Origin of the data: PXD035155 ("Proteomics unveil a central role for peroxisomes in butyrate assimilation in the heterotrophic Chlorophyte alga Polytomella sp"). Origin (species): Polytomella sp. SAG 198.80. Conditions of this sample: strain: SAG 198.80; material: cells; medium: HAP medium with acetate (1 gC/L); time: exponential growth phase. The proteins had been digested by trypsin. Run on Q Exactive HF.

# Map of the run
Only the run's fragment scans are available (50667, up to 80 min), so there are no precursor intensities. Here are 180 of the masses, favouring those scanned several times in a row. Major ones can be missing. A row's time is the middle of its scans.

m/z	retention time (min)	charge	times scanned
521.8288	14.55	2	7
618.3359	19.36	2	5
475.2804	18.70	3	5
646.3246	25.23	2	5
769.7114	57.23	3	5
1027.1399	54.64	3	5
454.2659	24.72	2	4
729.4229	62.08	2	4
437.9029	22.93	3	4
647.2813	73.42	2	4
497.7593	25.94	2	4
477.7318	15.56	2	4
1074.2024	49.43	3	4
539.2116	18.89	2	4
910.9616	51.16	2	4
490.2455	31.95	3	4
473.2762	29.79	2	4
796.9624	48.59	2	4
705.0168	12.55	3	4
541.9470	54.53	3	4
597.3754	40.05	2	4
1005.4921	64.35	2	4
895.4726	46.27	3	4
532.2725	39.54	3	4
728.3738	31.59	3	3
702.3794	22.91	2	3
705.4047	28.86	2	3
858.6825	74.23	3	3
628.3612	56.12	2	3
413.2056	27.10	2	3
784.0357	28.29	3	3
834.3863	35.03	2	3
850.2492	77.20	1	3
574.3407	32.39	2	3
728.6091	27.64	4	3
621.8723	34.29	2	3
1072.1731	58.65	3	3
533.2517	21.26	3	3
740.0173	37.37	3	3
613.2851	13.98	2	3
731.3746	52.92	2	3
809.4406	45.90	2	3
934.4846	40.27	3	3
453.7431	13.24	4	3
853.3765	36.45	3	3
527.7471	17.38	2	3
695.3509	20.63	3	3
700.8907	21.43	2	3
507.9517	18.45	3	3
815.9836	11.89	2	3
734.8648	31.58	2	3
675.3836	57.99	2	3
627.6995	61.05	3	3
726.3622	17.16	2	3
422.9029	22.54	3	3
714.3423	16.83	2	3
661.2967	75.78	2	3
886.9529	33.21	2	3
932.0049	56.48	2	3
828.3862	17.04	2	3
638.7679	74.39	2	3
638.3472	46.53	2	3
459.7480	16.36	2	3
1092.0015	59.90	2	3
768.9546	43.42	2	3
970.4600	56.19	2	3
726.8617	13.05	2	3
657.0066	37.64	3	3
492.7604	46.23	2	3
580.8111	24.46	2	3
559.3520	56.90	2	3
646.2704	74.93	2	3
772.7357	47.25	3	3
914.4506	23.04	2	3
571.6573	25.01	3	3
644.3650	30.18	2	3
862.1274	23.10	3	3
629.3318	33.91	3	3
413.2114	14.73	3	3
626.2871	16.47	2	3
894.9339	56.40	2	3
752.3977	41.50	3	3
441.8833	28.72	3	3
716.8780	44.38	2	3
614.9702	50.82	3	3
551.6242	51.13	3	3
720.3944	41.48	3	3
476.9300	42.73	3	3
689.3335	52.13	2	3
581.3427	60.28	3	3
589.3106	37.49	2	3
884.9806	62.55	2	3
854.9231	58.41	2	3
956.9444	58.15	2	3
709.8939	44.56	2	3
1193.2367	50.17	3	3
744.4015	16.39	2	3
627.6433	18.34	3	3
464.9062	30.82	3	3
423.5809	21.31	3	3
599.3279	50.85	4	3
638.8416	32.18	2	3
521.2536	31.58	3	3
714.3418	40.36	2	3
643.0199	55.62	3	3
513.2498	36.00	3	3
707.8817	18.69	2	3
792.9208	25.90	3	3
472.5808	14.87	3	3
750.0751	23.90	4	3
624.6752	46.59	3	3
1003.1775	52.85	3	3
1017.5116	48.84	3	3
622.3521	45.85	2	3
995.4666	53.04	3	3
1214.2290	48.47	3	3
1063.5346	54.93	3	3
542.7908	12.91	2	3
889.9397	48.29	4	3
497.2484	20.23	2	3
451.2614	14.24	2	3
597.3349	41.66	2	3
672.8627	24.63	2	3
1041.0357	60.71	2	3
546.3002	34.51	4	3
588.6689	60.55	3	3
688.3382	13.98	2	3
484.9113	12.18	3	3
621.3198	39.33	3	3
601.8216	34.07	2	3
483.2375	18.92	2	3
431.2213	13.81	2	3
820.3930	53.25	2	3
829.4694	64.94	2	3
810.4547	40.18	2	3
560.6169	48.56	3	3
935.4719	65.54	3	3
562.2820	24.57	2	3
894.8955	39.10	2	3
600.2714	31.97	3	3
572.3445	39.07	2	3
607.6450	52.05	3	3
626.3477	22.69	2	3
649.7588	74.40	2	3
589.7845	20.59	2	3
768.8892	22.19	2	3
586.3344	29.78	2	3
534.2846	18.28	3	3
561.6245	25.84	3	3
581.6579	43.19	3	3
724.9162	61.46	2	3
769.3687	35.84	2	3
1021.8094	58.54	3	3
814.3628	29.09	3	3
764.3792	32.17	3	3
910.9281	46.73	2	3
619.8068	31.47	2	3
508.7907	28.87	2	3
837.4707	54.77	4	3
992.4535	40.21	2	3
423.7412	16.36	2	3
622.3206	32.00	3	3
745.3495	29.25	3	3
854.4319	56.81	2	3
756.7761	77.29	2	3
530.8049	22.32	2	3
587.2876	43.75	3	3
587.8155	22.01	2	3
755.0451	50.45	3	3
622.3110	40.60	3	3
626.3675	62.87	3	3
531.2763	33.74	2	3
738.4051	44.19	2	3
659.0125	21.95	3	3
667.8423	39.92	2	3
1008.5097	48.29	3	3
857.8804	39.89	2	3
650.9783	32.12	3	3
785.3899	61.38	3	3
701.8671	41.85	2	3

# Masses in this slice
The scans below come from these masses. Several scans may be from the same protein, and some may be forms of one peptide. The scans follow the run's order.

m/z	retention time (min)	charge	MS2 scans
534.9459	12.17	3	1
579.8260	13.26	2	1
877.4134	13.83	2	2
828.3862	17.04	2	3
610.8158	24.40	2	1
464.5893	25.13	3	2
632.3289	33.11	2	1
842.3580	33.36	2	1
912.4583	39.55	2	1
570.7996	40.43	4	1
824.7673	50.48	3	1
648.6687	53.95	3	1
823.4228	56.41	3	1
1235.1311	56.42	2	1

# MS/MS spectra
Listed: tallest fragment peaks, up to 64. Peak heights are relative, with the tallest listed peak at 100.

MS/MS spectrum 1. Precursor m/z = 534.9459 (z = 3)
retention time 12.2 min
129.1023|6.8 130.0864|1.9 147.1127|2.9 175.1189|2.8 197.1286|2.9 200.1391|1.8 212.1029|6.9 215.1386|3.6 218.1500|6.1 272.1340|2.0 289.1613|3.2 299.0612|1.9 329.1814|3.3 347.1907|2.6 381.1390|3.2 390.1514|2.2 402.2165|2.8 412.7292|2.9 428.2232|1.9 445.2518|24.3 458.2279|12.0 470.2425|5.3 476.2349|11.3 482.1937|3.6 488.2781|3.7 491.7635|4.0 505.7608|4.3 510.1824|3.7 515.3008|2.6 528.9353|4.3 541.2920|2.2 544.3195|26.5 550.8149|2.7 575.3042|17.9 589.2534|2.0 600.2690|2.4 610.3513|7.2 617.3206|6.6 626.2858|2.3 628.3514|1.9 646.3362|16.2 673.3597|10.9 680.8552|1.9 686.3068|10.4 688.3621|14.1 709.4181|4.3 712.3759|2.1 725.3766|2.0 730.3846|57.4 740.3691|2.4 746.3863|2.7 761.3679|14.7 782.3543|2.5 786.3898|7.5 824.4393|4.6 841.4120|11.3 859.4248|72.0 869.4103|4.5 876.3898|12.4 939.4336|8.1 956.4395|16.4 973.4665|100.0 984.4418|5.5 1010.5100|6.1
Interpreted peaks: 147.1127 -> y(1); 218.1500 -> y(2); 347.1907 -> y(3); 476.2349 -> y(4); 575.3042 -> y(5); 646.3362 -> y(6); 761.3679 -> y(7); 876.3898 -> y(8); 680.8552 -> y(12) 2+; 129.1023 -> y(1)-H2O; 130.0864 -> y(1)-NH3; 200.1391 -> y(2)-H2O; 329.1814 -> y(3)-H2O; 458.2279 -> y(4)-H2O; 610.3513 -> b(5)-H2O; 709.4181 -> b(6)-H2O; 412.7292 -> b(7)-H2O 2+; 470.2425 -> b(8)-H2O 2+; 1010.5100 -> b(9)-H2O; 505.7608 -> b(9)-H2O 2+; 215.1386 -> a(2)
Suggested sequence: EIKKEVDDAVEEAK (confidence 0.99)
From: Pyruvate dehydrogenase E1 component subunit alpha (PPAR00522_LOCUS11481, A0A7S0UY10, Polytomella parva)

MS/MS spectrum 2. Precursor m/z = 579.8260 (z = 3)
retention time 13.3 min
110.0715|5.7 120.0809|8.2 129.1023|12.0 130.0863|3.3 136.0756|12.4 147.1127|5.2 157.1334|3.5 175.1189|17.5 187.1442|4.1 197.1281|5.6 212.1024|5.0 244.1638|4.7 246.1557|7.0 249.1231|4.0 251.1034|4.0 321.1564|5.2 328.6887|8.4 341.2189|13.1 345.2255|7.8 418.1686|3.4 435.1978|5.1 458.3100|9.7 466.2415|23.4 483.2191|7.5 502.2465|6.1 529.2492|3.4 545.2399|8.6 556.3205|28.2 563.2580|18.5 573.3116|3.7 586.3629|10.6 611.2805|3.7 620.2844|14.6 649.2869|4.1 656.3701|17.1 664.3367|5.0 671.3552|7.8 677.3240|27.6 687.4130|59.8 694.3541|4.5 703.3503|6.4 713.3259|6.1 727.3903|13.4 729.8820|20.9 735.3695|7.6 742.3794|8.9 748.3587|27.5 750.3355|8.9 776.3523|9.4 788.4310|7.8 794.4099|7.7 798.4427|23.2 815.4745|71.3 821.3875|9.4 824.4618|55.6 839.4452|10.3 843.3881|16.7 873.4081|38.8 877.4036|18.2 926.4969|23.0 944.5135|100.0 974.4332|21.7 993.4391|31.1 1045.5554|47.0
Interpreted peaks: no assignments
Suggested sequence: no reliable match

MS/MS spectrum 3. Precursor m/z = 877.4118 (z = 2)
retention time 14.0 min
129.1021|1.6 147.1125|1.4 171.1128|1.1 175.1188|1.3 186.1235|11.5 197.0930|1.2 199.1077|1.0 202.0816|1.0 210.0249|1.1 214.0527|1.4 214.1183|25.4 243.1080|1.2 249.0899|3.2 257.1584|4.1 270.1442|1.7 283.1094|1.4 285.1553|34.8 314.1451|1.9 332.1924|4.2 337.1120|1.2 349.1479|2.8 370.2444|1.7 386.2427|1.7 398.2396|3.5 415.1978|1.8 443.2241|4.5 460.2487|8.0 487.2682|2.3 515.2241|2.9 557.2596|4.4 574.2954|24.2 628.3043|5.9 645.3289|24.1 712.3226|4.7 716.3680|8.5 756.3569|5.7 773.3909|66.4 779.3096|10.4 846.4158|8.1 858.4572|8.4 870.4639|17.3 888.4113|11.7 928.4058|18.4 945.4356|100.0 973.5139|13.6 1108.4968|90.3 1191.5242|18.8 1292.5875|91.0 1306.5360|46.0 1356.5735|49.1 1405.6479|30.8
Interpreted peaks: 147.1125 -> y(1); 332.1924 -> y(3); 460.2487 -> y(4); 574.2954 -> y(5); 645.3289 -> y(6); 716.3680 -> y(7); 773.3909 -> y(8); 888.4113 -> y(9); 945.4356 -> y(10); 1108.4968 -> y(11); 1356.5735 -> y(13); 214.1183 -> b(2); 285.1553 -> b(3); 398.2396 -> b(4); 129.1021 -> y(1)-H2O; 443.2241 -> y(4)-NH3; 557.2596 -> y(5)-NH3; 756.3569 -> y(8)-NH3; 928.4058 -> y(10)-NH3; 1292.5875 -> y(13)-CH4SO; 197.0930 -> b(2)-NH3; 628.3043 -> b(6)-H2O; 186.1235 -> a(2); 257.1584 -> a(3); 370.2444 -> a(4); 171.1128 -> int. VA; 243.1080 -> int. NQ; 249.0899 -> int. TM(+15.99); 314.1451 -> int. ANQ
Suggested sequence: NVAITM(+15.99)YGDGAANQGQK (confidence 0.99)
From: Pyruvate dehydrogenase E1 component subunit alpha (PPAR00522_LOCUS11481, A0A7S0UY10, Polytomella parva)

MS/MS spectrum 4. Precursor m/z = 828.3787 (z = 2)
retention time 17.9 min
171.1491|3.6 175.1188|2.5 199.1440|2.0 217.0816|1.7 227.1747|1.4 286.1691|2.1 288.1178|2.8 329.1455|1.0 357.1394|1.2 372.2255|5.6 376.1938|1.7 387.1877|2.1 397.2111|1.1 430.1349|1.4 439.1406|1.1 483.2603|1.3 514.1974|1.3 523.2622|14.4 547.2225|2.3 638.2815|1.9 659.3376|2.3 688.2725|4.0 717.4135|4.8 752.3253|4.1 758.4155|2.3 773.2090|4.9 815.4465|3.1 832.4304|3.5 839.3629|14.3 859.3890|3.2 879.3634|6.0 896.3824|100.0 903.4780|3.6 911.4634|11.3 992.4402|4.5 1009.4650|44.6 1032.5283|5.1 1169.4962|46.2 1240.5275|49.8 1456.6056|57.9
Interpreted peaks: 175.1188 -> y(1); 376.1938 -> y(3); 523.2622 -> y(4); 638.2815 -> y(5); 752.3253 -> y(6); 839.3629 -> y(7); 896.3824 -> y(8); 1009.4650 -> y(9); 1169.4962 -> y(10); 1240.5275 -> y(11); 1456.6056 -> y(13); 199.1440 -> b(2); 879.3634 -> y(8)-NH3; 992.4402 -> y(9)-NH3; 397.2111 -> b(4)-H2O; 171.1491 -> a(2); 217.0816 -> int. SE; 288.1178 -> int. SEA; 387.1877 -> int. VSEA
Suggested sequence: VVSEAC(+57.02)IGSNDFSNR picked at isotope +1 (confidence 0.99)
From: Protein kinase domain-containing protein (PPAR00522_LOCUS12463, A0A7S0V3Z1, Polytomella parva)

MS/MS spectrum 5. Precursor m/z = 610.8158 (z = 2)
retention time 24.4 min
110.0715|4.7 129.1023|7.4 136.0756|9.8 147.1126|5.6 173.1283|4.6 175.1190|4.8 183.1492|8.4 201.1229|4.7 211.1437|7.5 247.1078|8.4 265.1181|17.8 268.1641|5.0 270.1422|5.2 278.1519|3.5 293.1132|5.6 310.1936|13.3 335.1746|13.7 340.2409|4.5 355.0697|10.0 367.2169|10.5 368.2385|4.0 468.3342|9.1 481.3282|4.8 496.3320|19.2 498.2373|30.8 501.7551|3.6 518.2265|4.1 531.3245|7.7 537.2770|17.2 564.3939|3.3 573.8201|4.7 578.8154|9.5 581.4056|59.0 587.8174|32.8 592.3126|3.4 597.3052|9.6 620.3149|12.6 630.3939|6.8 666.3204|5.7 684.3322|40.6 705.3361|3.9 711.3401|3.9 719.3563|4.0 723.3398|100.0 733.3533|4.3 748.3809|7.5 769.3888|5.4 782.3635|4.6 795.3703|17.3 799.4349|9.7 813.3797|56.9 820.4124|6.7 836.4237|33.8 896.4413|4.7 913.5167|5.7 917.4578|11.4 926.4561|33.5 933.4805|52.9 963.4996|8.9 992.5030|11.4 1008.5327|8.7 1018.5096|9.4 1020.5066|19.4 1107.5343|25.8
Interpreted peaks: 175.1190 -> y(1); 537.2770 -> y(5); 666.3204 -> y(6); 723.3398 -> y(7); 836.4237 -> y(8); 933.4805 -> y(9); 1020.5066 -> y(10); 1107.5343 -> y(11); 201.1229 -> b(2); 705.3361 -> y(7)-H2O; 501.7551 -> y(10)-H2O 2+; 270.1422 -> b(3)-H2O; 173.1283 -> a(2); 268.1641 -> int. PIG
Suggested sequence: LSSPIGEGAFSR (confidence 0.99)
From: Protein kinase domain-containing protein (PPAR00522_LOCUS12463, A0A7S0V3Z1, Polytomella parva)

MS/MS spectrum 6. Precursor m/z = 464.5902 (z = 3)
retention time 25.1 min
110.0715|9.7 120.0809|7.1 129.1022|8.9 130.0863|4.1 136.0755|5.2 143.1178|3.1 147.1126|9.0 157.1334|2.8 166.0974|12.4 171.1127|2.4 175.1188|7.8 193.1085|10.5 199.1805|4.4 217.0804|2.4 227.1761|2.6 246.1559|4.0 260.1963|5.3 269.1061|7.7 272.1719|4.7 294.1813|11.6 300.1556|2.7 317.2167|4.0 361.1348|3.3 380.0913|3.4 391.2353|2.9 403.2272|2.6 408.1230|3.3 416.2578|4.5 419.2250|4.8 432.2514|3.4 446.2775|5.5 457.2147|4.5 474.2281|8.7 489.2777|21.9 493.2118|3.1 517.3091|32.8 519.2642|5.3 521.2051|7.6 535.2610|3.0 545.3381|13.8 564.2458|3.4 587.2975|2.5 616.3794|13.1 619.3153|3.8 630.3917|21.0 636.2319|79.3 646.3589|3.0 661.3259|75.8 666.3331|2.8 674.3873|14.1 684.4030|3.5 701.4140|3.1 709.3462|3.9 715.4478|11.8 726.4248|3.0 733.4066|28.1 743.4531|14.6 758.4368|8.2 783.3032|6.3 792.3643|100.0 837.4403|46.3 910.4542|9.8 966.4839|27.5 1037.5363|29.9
Interpreted peaks: 147.1126 -> y(1); 432.2514 -> y(3); 545.3381 -> y(4); 674.3873 -> y(5); 837.4403 -> y(6); 419.2250 -> y(6) 2+; 966.4839 -> y(7); 1037.5363 -> y(8); 519.2642 -> y(8) 2+; 129.1022 -> y(1)-H2O; 130.0863 -> y(1)-NH3; 136.0755 -> Y immonium
Suggested sequence: AGLLAEYELERK (confidence 0.99)
From: SAM domain-containing protein (PPAR00522_LOCUS8992, A0A7S0UYY4, Polytomella parva)

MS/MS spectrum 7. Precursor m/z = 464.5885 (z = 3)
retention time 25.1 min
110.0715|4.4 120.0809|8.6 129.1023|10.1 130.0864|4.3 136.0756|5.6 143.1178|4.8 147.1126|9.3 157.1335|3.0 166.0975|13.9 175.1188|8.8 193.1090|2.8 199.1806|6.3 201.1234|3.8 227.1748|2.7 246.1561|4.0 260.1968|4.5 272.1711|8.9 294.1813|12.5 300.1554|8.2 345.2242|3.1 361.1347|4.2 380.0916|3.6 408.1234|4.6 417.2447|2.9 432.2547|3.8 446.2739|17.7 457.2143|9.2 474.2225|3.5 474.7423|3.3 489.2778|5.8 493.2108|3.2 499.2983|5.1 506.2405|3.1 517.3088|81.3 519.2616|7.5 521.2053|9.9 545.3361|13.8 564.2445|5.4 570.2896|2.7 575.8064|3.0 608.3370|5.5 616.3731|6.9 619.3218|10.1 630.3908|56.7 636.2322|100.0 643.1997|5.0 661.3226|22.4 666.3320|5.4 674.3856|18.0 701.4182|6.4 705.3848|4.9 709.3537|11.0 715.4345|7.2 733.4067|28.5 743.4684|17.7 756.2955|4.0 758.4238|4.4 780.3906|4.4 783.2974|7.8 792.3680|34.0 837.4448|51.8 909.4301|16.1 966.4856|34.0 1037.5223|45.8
Same precursor as scan 6 and at about the same time. Recurring here: scan 6's y(1), y(3), y(4), y(5), y(6), y(7), y(8) and y(8) 2+.
Interpreted peaks: 147.1126 -> y(1); 432.2547 -> y(3); 545.3361 -> y(4); 674.3856 -> y(5); 837.4448 -> y(6); 966.4856 -> y(7); 1037.5223 -> y(8); 519.2616 -> y(8) 2+; 575.8064 -> y(9) 2+; 129.1023 -> y(1)-H2O; 130.0864 -> y(1)-NH3; 474.7423 -> y(7)-H2O 2+; 136.0756 -> Y immonium
Suggested sequence: AGLLAEYELERK (confidence 0.99)
From: SAM domain-containing protein (PPAR00522_LOCUS8992, A0A7S0UYY4, Polytomella parva)
Likely co-fragmented peptide: ADLLATVAR [z=2] - 175.1188 -> y(1); 246.1561 -> y(2); 300.1554 -> b(3); 345.2242 -> y(3); 446.2739 -> y(4); 517.3088 -> y(5); 630.3908 -> y(6)

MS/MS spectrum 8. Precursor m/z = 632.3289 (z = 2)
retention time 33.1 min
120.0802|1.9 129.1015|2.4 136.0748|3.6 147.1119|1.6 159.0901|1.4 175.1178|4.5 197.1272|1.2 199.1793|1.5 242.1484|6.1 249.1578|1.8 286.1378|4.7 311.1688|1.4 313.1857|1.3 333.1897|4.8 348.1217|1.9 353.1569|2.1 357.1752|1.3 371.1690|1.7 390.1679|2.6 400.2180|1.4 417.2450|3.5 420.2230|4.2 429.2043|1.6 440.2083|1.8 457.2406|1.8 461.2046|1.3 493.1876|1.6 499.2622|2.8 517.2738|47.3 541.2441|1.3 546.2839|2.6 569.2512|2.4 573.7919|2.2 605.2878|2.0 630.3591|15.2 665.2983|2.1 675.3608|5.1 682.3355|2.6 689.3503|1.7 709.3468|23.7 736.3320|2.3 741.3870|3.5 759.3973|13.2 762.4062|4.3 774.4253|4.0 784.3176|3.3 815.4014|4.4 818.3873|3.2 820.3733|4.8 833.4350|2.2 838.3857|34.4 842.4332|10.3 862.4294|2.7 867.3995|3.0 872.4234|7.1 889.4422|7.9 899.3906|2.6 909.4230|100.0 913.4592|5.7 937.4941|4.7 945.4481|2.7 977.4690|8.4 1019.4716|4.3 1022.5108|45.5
Compared with scan 7, the neutral mass is about 128.10 Da lighter. Shifted by that mass: that scan's y(4) to 417.2450 (y(3) here), y(5) to 546.2839 (y(4) here), y(6) to 709.3468 (y(5) here), y(7) to 838.3857 (y(6) here), y(8) to 909.4230 (y(7) here).
Interpreted peaks: 175.1178 -> y(1); 417.2450 -> y(3); 546.2839 -> y(4); 709.3468 -> y(5); 838.3857 -> y(6); 909.4230 -> y(7); 1022.5108 -> y(8); 242.1484 -> b(3); 400.2180 -> y(3)-NH3; 820.3733 -> y(6)-H2O; 493.1876 -> int. AEYE; 136.0748 -> Y immonium
Suggested sequence: AGLLAEYELER (confidence 0.99)
From: SAM domain-containing protein (PPAR00522_LOCUS8992, A0A7S0UYY4, Polytomella parva)

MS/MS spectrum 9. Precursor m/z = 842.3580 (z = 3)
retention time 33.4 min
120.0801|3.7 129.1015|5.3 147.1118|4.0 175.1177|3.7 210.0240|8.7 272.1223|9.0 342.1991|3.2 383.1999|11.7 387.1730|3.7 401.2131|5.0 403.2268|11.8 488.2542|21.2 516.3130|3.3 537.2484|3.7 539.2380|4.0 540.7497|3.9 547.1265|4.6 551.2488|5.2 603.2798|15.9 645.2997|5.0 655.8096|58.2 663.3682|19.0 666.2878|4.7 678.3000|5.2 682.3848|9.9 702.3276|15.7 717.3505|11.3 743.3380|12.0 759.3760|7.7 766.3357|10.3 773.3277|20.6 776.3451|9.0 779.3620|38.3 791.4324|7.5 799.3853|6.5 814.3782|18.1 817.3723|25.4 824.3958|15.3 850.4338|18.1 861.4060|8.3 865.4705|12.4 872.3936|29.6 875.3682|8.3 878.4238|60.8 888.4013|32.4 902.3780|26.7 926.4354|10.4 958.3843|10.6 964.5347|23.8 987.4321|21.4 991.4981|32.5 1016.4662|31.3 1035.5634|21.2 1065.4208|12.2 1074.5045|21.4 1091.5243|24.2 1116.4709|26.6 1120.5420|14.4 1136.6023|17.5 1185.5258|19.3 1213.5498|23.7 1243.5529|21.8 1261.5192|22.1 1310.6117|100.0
Interpreted peaks: 175.1177 -> y(1); 488.2542 -> y(5); 603.2798 -> y(6); 817.3723 -> y(8); 888.4013 -> y(9); 1261.5192 -> y(12); 773.3277 -> b(8); 387.1730 -> b(8) 2+; 872.3936 -> b(9); 987.4321 -> b(10); 1116.4709 -> b(11); 272.1223 -> int. VDG; 120.0801 -> F immonium
Suggested sequence: HFASAMGAVDEFDEEADVDGGAQR picked at isotope +1 (confidence 0.90)
From: Protein kinase domain-containing protein (PPAR00522_LOCUS12463, A0A7S0V3Z1, Polytomella parva)

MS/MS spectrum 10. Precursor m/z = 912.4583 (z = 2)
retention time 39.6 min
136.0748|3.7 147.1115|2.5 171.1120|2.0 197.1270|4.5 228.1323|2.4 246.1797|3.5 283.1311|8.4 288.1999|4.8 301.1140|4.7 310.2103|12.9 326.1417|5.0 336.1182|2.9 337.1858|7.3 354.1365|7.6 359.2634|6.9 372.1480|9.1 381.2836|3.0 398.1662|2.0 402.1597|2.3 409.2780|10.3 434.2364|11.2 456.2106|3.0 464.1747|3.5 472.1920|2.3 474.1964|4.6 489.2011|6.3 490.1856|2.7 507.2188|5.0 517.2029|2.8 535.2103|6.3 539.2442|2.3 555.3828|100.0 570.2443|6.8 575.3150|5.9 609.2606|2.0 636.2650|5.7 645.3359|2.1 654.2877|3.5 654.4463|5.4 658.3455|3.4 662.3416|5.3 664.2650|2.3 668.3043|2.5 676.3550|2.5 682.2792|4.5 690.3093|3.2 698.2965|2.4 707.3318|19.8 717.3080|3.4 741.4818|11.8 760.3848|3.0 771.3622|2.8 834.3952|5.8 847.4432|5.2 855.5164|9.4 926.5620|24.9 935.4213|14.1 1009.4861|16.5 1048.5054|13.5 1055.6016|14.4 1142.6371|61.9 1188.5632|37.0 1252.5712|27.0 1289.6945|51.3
Interpreted peaks: 147.1115 -> y(1); 246.1797 -> y(2); 359.2634 -> y(3); 555.3828 -> y(5); 654.4463 -> y(6); 741.4818 -> y(7); 855.5164 -> y(8); 926.5620 -> y(9); 1055.6016 -> y(10); 1142.6371 -> y(11); 1289.6945 -> y(12); 372.1480 -> b(5); 535.2103 -> b(6); 682.2792 -> b(7); 354.1365 -> b(5)-H2O; 517.2029 -> b(6)-H2O; 664.2650 -> b(7)-H2O; 507.2188 -> a(6); 654.2877 -> a(7); 197.1270 -> int. VP; 301.1140 -> int. GAGD; 310.2103 -> int. PVL; 336.1182 -> int. GDY; 398.1662 -> int. YFS; 402.1597 -> int. SEAN; 409.2780 -> int. VPVL; 136.0748 -> Y immonium
Suggested sequence: AGAGDYFSEANSVPVLVK (confidence 0.99)
From: SAM domain-containing protein (PPAR00522_LOCUS8992, A0A7S0UYY4, Polytomella parva)

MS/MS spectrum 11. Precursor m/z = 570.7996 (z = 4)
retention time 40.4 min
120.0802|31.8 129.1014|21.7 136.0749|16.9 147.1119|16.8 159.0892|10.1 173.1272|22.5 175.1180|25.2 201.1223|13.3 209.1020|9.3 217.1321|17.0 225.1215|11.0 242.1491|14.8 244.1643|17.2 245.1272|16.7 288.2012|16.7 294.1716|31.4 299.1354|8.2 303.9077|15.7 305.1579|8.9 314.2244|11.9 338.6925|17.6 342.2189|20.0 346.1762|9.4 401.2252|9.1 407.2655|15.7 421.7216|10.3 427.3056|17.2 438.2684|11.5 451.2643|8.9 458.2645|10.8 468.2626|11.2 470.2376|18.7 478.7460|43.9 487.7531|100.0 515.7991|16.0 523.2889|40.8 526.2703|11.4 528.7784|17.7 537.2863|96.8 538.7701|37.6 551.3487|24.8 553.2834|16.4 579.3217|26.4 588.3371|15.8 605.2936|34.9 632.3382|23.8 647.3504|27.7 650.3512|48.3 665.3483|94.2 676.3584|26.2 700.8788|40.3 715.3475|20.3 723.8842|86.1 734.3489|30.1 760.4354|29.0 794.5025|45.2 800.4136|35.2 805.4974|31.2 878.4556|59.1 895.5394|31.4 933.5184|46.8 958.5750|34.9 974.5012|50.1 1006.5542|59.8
Interpreted peaks: 147.1119 -> y(1); 407.2655 -> y(3); 665.3483 -> y(5); 878.4556 -> y(7); 209.1020 -> b(2); 579.3217 -> b(5); 338.6925 -> b(6) 2+; 974.5012 -> b(9); 487.7531 -> b(9) 2+; 537.2863 -> b(10) 2+; 129.1014 -> y(1)-H2O; 217.1321 -> b(4)-NH3 2+; 478.7460 -> b(9)-H2O 2+; 528.7784 -> b(10)-NH3 2+; 299.1354 -> int. PSN; 120.0802 -> F immonium
Suggested sequence: AHKIEPPSNVVETNVEELFK (confidence 0.90)
From: Pyruvate dehydrogenase E1 component subunit alpha (PPAR00522_LOCUS11481, A0A7S0UY10, Polytomella parva)

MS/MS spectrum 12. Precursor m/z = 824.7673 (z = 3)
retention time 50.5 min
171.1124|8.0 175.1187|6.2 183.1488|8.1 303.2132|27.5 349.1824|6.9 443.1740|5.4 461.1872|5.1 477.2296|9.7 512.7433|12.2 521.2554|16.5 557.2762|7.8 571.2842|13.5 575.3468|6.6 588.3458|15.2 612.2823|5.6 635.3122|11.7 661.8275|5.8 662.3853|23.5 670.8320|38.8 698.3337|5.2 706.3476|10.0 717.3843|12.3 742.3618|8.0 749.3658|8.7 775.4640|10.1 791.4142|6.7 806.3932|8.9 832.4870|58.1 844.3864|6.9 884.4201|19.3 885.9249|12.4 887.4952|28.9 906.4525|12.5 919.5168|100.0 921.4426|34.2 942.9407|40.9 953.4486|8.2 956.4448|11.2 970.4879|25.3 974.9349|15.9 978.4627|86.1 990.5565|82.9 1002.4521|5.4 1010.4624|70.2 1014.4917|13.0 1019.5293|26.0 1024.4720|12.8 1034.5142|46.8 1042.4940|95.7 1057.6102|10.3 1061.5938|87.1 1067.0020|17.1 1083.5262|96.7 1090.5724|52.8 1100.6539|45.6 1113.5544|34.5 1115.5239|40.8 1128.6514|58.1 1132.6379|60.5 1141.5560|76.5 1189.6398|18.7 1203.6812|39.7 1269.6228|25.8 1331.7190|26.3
Interpreted peaks: 175.1187 -> y(1); 349.1824 -> y(3); 575.3468 -> y(5); 662.3853 -> y(6); 775.4640 -> y(7); 832.4870 -> y(8); 919.5168 -> y(9); 990.5565 -> y(10); 1061.5938 -> y(11); 1132.6379 -> y(12); 1203.6812 -> y(13); 1331.7190 -> y(14); 884.4201 -> b(7); 1042.4940 -> b(9); 1141.5560 -> b(10); 571.2842 -> b(10) 2+; 1269.6228 -> b(11); 635.3122 -> b(11) 2+; 670.8320 -> b(12) 2+; 706.3476 -> b(13) 2+; 953.4486 -> b(8)-H2O; 477.2296 -> b(8)-H2O 2+; 1024.4720 -> b(9)-H2O; 512.7433 -> b(9)-H2O 2+; 661.8275 -> b(12)-H2O 2+; 171.1124 -> int. AV
Suggested sequence: LLRPDC(+57.02)ESAVQAAAASGLSLLSSR (confidence 0.99)
From: SAM domain-containing protein (PPAR00522_LOCUS8992, A0A7S0UYY4, Polytomella parva)

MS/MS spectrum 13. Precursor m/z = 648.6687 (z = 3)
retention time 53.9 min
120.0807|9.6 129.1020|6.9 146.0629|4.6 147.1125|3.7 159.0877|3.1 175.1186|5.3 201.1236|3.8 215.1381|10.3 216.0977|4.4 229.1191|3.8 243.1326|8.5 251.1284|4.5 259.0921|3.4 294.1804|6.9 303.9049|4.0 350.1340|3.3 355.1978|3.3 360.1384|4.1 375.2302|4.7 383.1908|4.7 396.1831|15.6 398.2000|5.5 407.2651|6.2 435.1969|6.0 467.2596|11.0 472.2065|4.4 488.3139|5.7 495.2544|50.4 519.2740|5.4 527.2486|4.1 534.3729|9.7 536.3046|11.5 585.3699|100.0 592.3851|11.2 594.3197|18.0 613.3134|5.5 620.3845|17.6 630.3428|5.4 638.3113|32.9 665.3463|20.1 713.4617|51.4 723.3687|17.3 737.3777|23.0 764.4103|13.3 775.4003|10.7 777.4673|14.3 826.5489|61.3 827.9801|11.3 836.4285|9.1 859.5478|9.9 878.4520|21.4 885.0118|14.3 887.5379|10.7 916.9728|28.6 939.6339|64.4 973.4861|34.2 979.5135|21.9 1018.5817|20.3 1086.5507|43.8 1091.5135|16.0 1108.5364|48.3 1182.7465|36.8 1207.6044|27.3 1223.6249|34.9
Relative to scan 11, this peptide measures about 336.19 Da lighter. The peaks in common include scan 11's y(1), y(3), y(5) and y(7). Shifted by that mass: scan 11's b(5) to 243.1326 (b(2) here), b(9) to 638.3113 (b(6) here).
Interpreted peaks: 147.1125 -> y(1); 294.1804 -> y(2); 407.2651 -> y(3); 536.3046 -> y(4); 665.3463 -> y(5); 764.4103 -> y(6); 878.4520 -> y(7); 979.5135 -> y(8); 1108.5364 -> y(9); 1207.6044 -> y(10); 243.1326 -> b(2); 638.3113 -> b(6); 737.3777 -> b(7); 129.1020 -> y(1)-H2O; 519.2740 -> y(4)-NH3; 1091.5135 -> y(9)-NH3; 215.1381 -> a(2); 396.1831 -> int. PPSN; 398.2000 -> int. PSNV; 495.2544 -> int. PPSNV; 594.3197 -> int. PPSNVV; 120.0807 -> F immonium
Suggested sequence: IEPPSNVVETNVEELFK (confidence 0.99)
From: Pyruvate dehydrogenase E1 component subunit alpha (PPAR00522_LOCUS11481, A0A7S0UY10, Polytomella parva)

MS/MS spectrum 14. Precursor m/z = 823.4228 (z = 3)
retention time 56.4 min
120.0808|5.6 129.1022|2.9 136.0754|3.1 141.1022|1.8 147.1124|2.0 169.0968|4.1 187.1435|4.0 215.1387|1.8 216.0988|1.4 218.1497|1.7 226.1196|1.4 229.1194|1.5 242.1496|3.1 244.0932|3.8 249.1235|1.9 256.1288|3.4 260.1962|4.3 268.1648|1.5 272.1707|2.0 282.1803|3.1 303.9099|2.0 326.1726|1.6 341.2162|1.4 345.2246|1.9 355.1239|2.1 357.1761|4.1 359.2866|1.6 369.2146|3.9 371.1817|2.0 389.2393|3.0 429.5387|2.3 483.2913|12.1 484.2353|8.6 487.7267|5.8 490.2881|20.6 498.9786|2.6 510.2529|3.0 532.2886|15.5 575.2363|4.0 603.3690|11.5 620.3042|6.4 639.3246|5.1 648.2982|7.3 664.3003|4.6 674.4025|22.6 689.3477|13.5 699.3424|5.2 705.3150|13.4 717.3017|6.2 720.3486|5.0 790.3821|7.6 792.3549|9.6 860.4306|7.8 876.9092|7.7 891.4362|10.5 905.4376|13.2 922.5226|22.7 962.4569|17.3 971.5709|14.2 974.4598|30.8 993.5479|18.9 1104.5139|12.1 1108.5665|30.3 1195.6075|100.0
Interpreted peaks: 147.1124 -> y(1); 260.1962 -> y(2); 389.2393 -> y(3); 490.2881 -> y(4); 603.3690 -> y(5); 674.4025 -> y(6); 922.5226 -> y(8); 993.5479 -> y(9); 1108.5665 -> y(10); 1195.6075 -> y(11); 242.1496 -> b(2); 357.1761 -> b(3); 648.2982 -> b(5); 705.3150 -> b(6); 792.3549 -> b(7); 905.4376 -> b(8); 129.1022 -> y(1)-H2O; 974.4598 -> b(9)-H2O; 620.3042 -> a(5); 141.1022 -> int. PA-CO; 169.0968 -> int. PA; 187.1435 -> int. IT-CO; 215.1387 -> int. IT; 216.0988 -> int. QD-CO; 244.0932 -> int. QD; 249.1235 -> int. TF; 256.1288 -> int. SPA; 282.1803 -> int. PAL; 369.2146 -> int. ISPA; 484.2353 -> int. PALSD; 120.0808 -> F immonium; 136.0754 -> Y immonium
Suggested sequence: LQDQYGSISPALSDATFAITELK (confidence 0.99)
From: SAM domain-containing protein (PPAR00522_LOCUS8992, A0A7S0UYY4, Polytomella parva)

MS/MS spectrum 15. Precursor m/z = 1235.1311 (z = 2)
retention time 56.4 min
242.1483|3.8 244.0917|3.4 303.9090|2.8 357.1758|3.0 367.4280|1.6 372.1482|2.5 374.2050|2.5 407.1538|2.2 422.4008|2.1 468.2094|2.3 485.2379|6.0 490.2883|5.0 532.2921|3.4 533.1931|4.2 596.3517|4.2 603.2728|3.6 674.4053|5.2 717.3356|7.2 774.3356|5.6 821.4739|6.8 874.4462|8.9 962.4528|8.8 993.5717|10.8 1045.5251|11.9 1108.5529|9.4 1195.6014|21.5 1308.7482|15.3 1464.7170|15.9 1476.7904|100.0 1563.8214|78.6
Interpreted peaks: 490.2883 -> y(4); 674.4053 -> y(6); 821.4739 -> y(7); 993.5717 -> y(9); 1195.6014 -> y(11); 1476.7904 -> y(14); 1563.8214 -> y(15); 242.1483 -> b(2); 357.1758 -> b(3); 485.2379 -> b(4); 468.2094 -> b(4)-NH3; 774.3356 -> b(7)-H2O; 244.0917 -> int. QD; 372.1482 -> int. QDQ; 407.1538 -> int. DQY
Suggested sequence: LQDQYGSISPALSDATFAITELK picked at isotope +1 (confidence 0.90)
From: SAM domain-containing protein (PPAR00522_LOCUS8992, A0A7S0UYY4, Polytomella parva)

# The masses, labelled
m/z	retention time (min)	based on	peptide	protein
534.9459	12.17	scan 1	EIKKEVDDAVEEAK	Pyruvate dehydrogenase E1 component subunit alpha (A0A7S0UY10)
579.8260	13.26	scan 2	unassigned	-
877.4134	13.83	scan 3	NVAITM(+15.99)YGDGAANQGQK	Pyruvate dehydrogenase E1 component subunit alpha (A0A7S0UY10)
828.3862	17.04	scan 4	VVSEAC(+57.02)IGSNDFSNR picked at isotope +1	Protein kinase domain-containing protein (A0A7S0V3Z1)
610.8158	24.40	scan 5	LSSPIGEGAFSR	Protein kinase domain-containing protein (A0A7S0V3Z1)
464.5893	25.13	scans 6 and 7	AGLLAEYELERK	SAM domain-containing protein (A0A7S0UYY4)
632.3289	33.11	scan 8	AGLLAEYELER	SAM domain-containing protein (A0A7S0UYY4)
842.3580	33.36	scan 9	HFASAMGAVDEFDEEADVDGGAQR picked at isotope +1	Protein kinase domain-containing protein (A0A7S0V3Z1)
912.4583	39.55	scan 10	AGAGDYFSEANSVPVLVK	SAM domain-containing protein (A0A7S0UYY4)
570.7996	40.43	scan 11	AHKIEPPSNVVETNVEELFK	Pyruvate dehydrogenase E1 component subunit alpha (A0A7S0UY10)
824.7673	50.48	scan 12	LLRPDC(+57.02)ESAVQAAAASGLSLLSSR	SAM domain-containing protein (A0A7S0UYY4)
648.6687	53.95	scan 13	IEPPSNVVETNVEELFK	Pyruvate dehydrogenase E1 component subunit alpha (A0A7S0UY10)
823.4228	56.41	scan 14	LQDQYGSISPALSDATFAITELK	SAM domain-containing protein (A0A7S0UYY4)
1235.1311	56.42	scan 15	LQDQYGSISPALSDATFAITELK picked at isotope +1	SAM domain-containing protein (A0A7S0UYY4)

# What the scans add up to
- Scans 1, 3, 11 and 13: 4 peptides of Pyruvate dehydrogenase E1 component subunit alpha (PPAR00522_LOCUS11481, A0A7S0UY10, Polytomella parva). These scans cover residues 46-65, 192-208 and 343-356 of its 398 residues.
- Scans 4, 5 and 9: 3 peptides of Protein kinase domain-containing protein (PPAR00522_LOCUS12463, A0A7S0V3Z1, Polytomella parva). These scans cover residues 95-106 and 278-316 of its 352 residues.
- Scans 6, 7, 8, 10, 12, 14 and 15: 5 peptides of SAM domain-containing protein (PPAR00522_LOCUS8992, A0A7S0UYY4, Polytomella parva). These scans cover residues 37-48, 56-78, 143-160 and 203-226 of its 559 residues.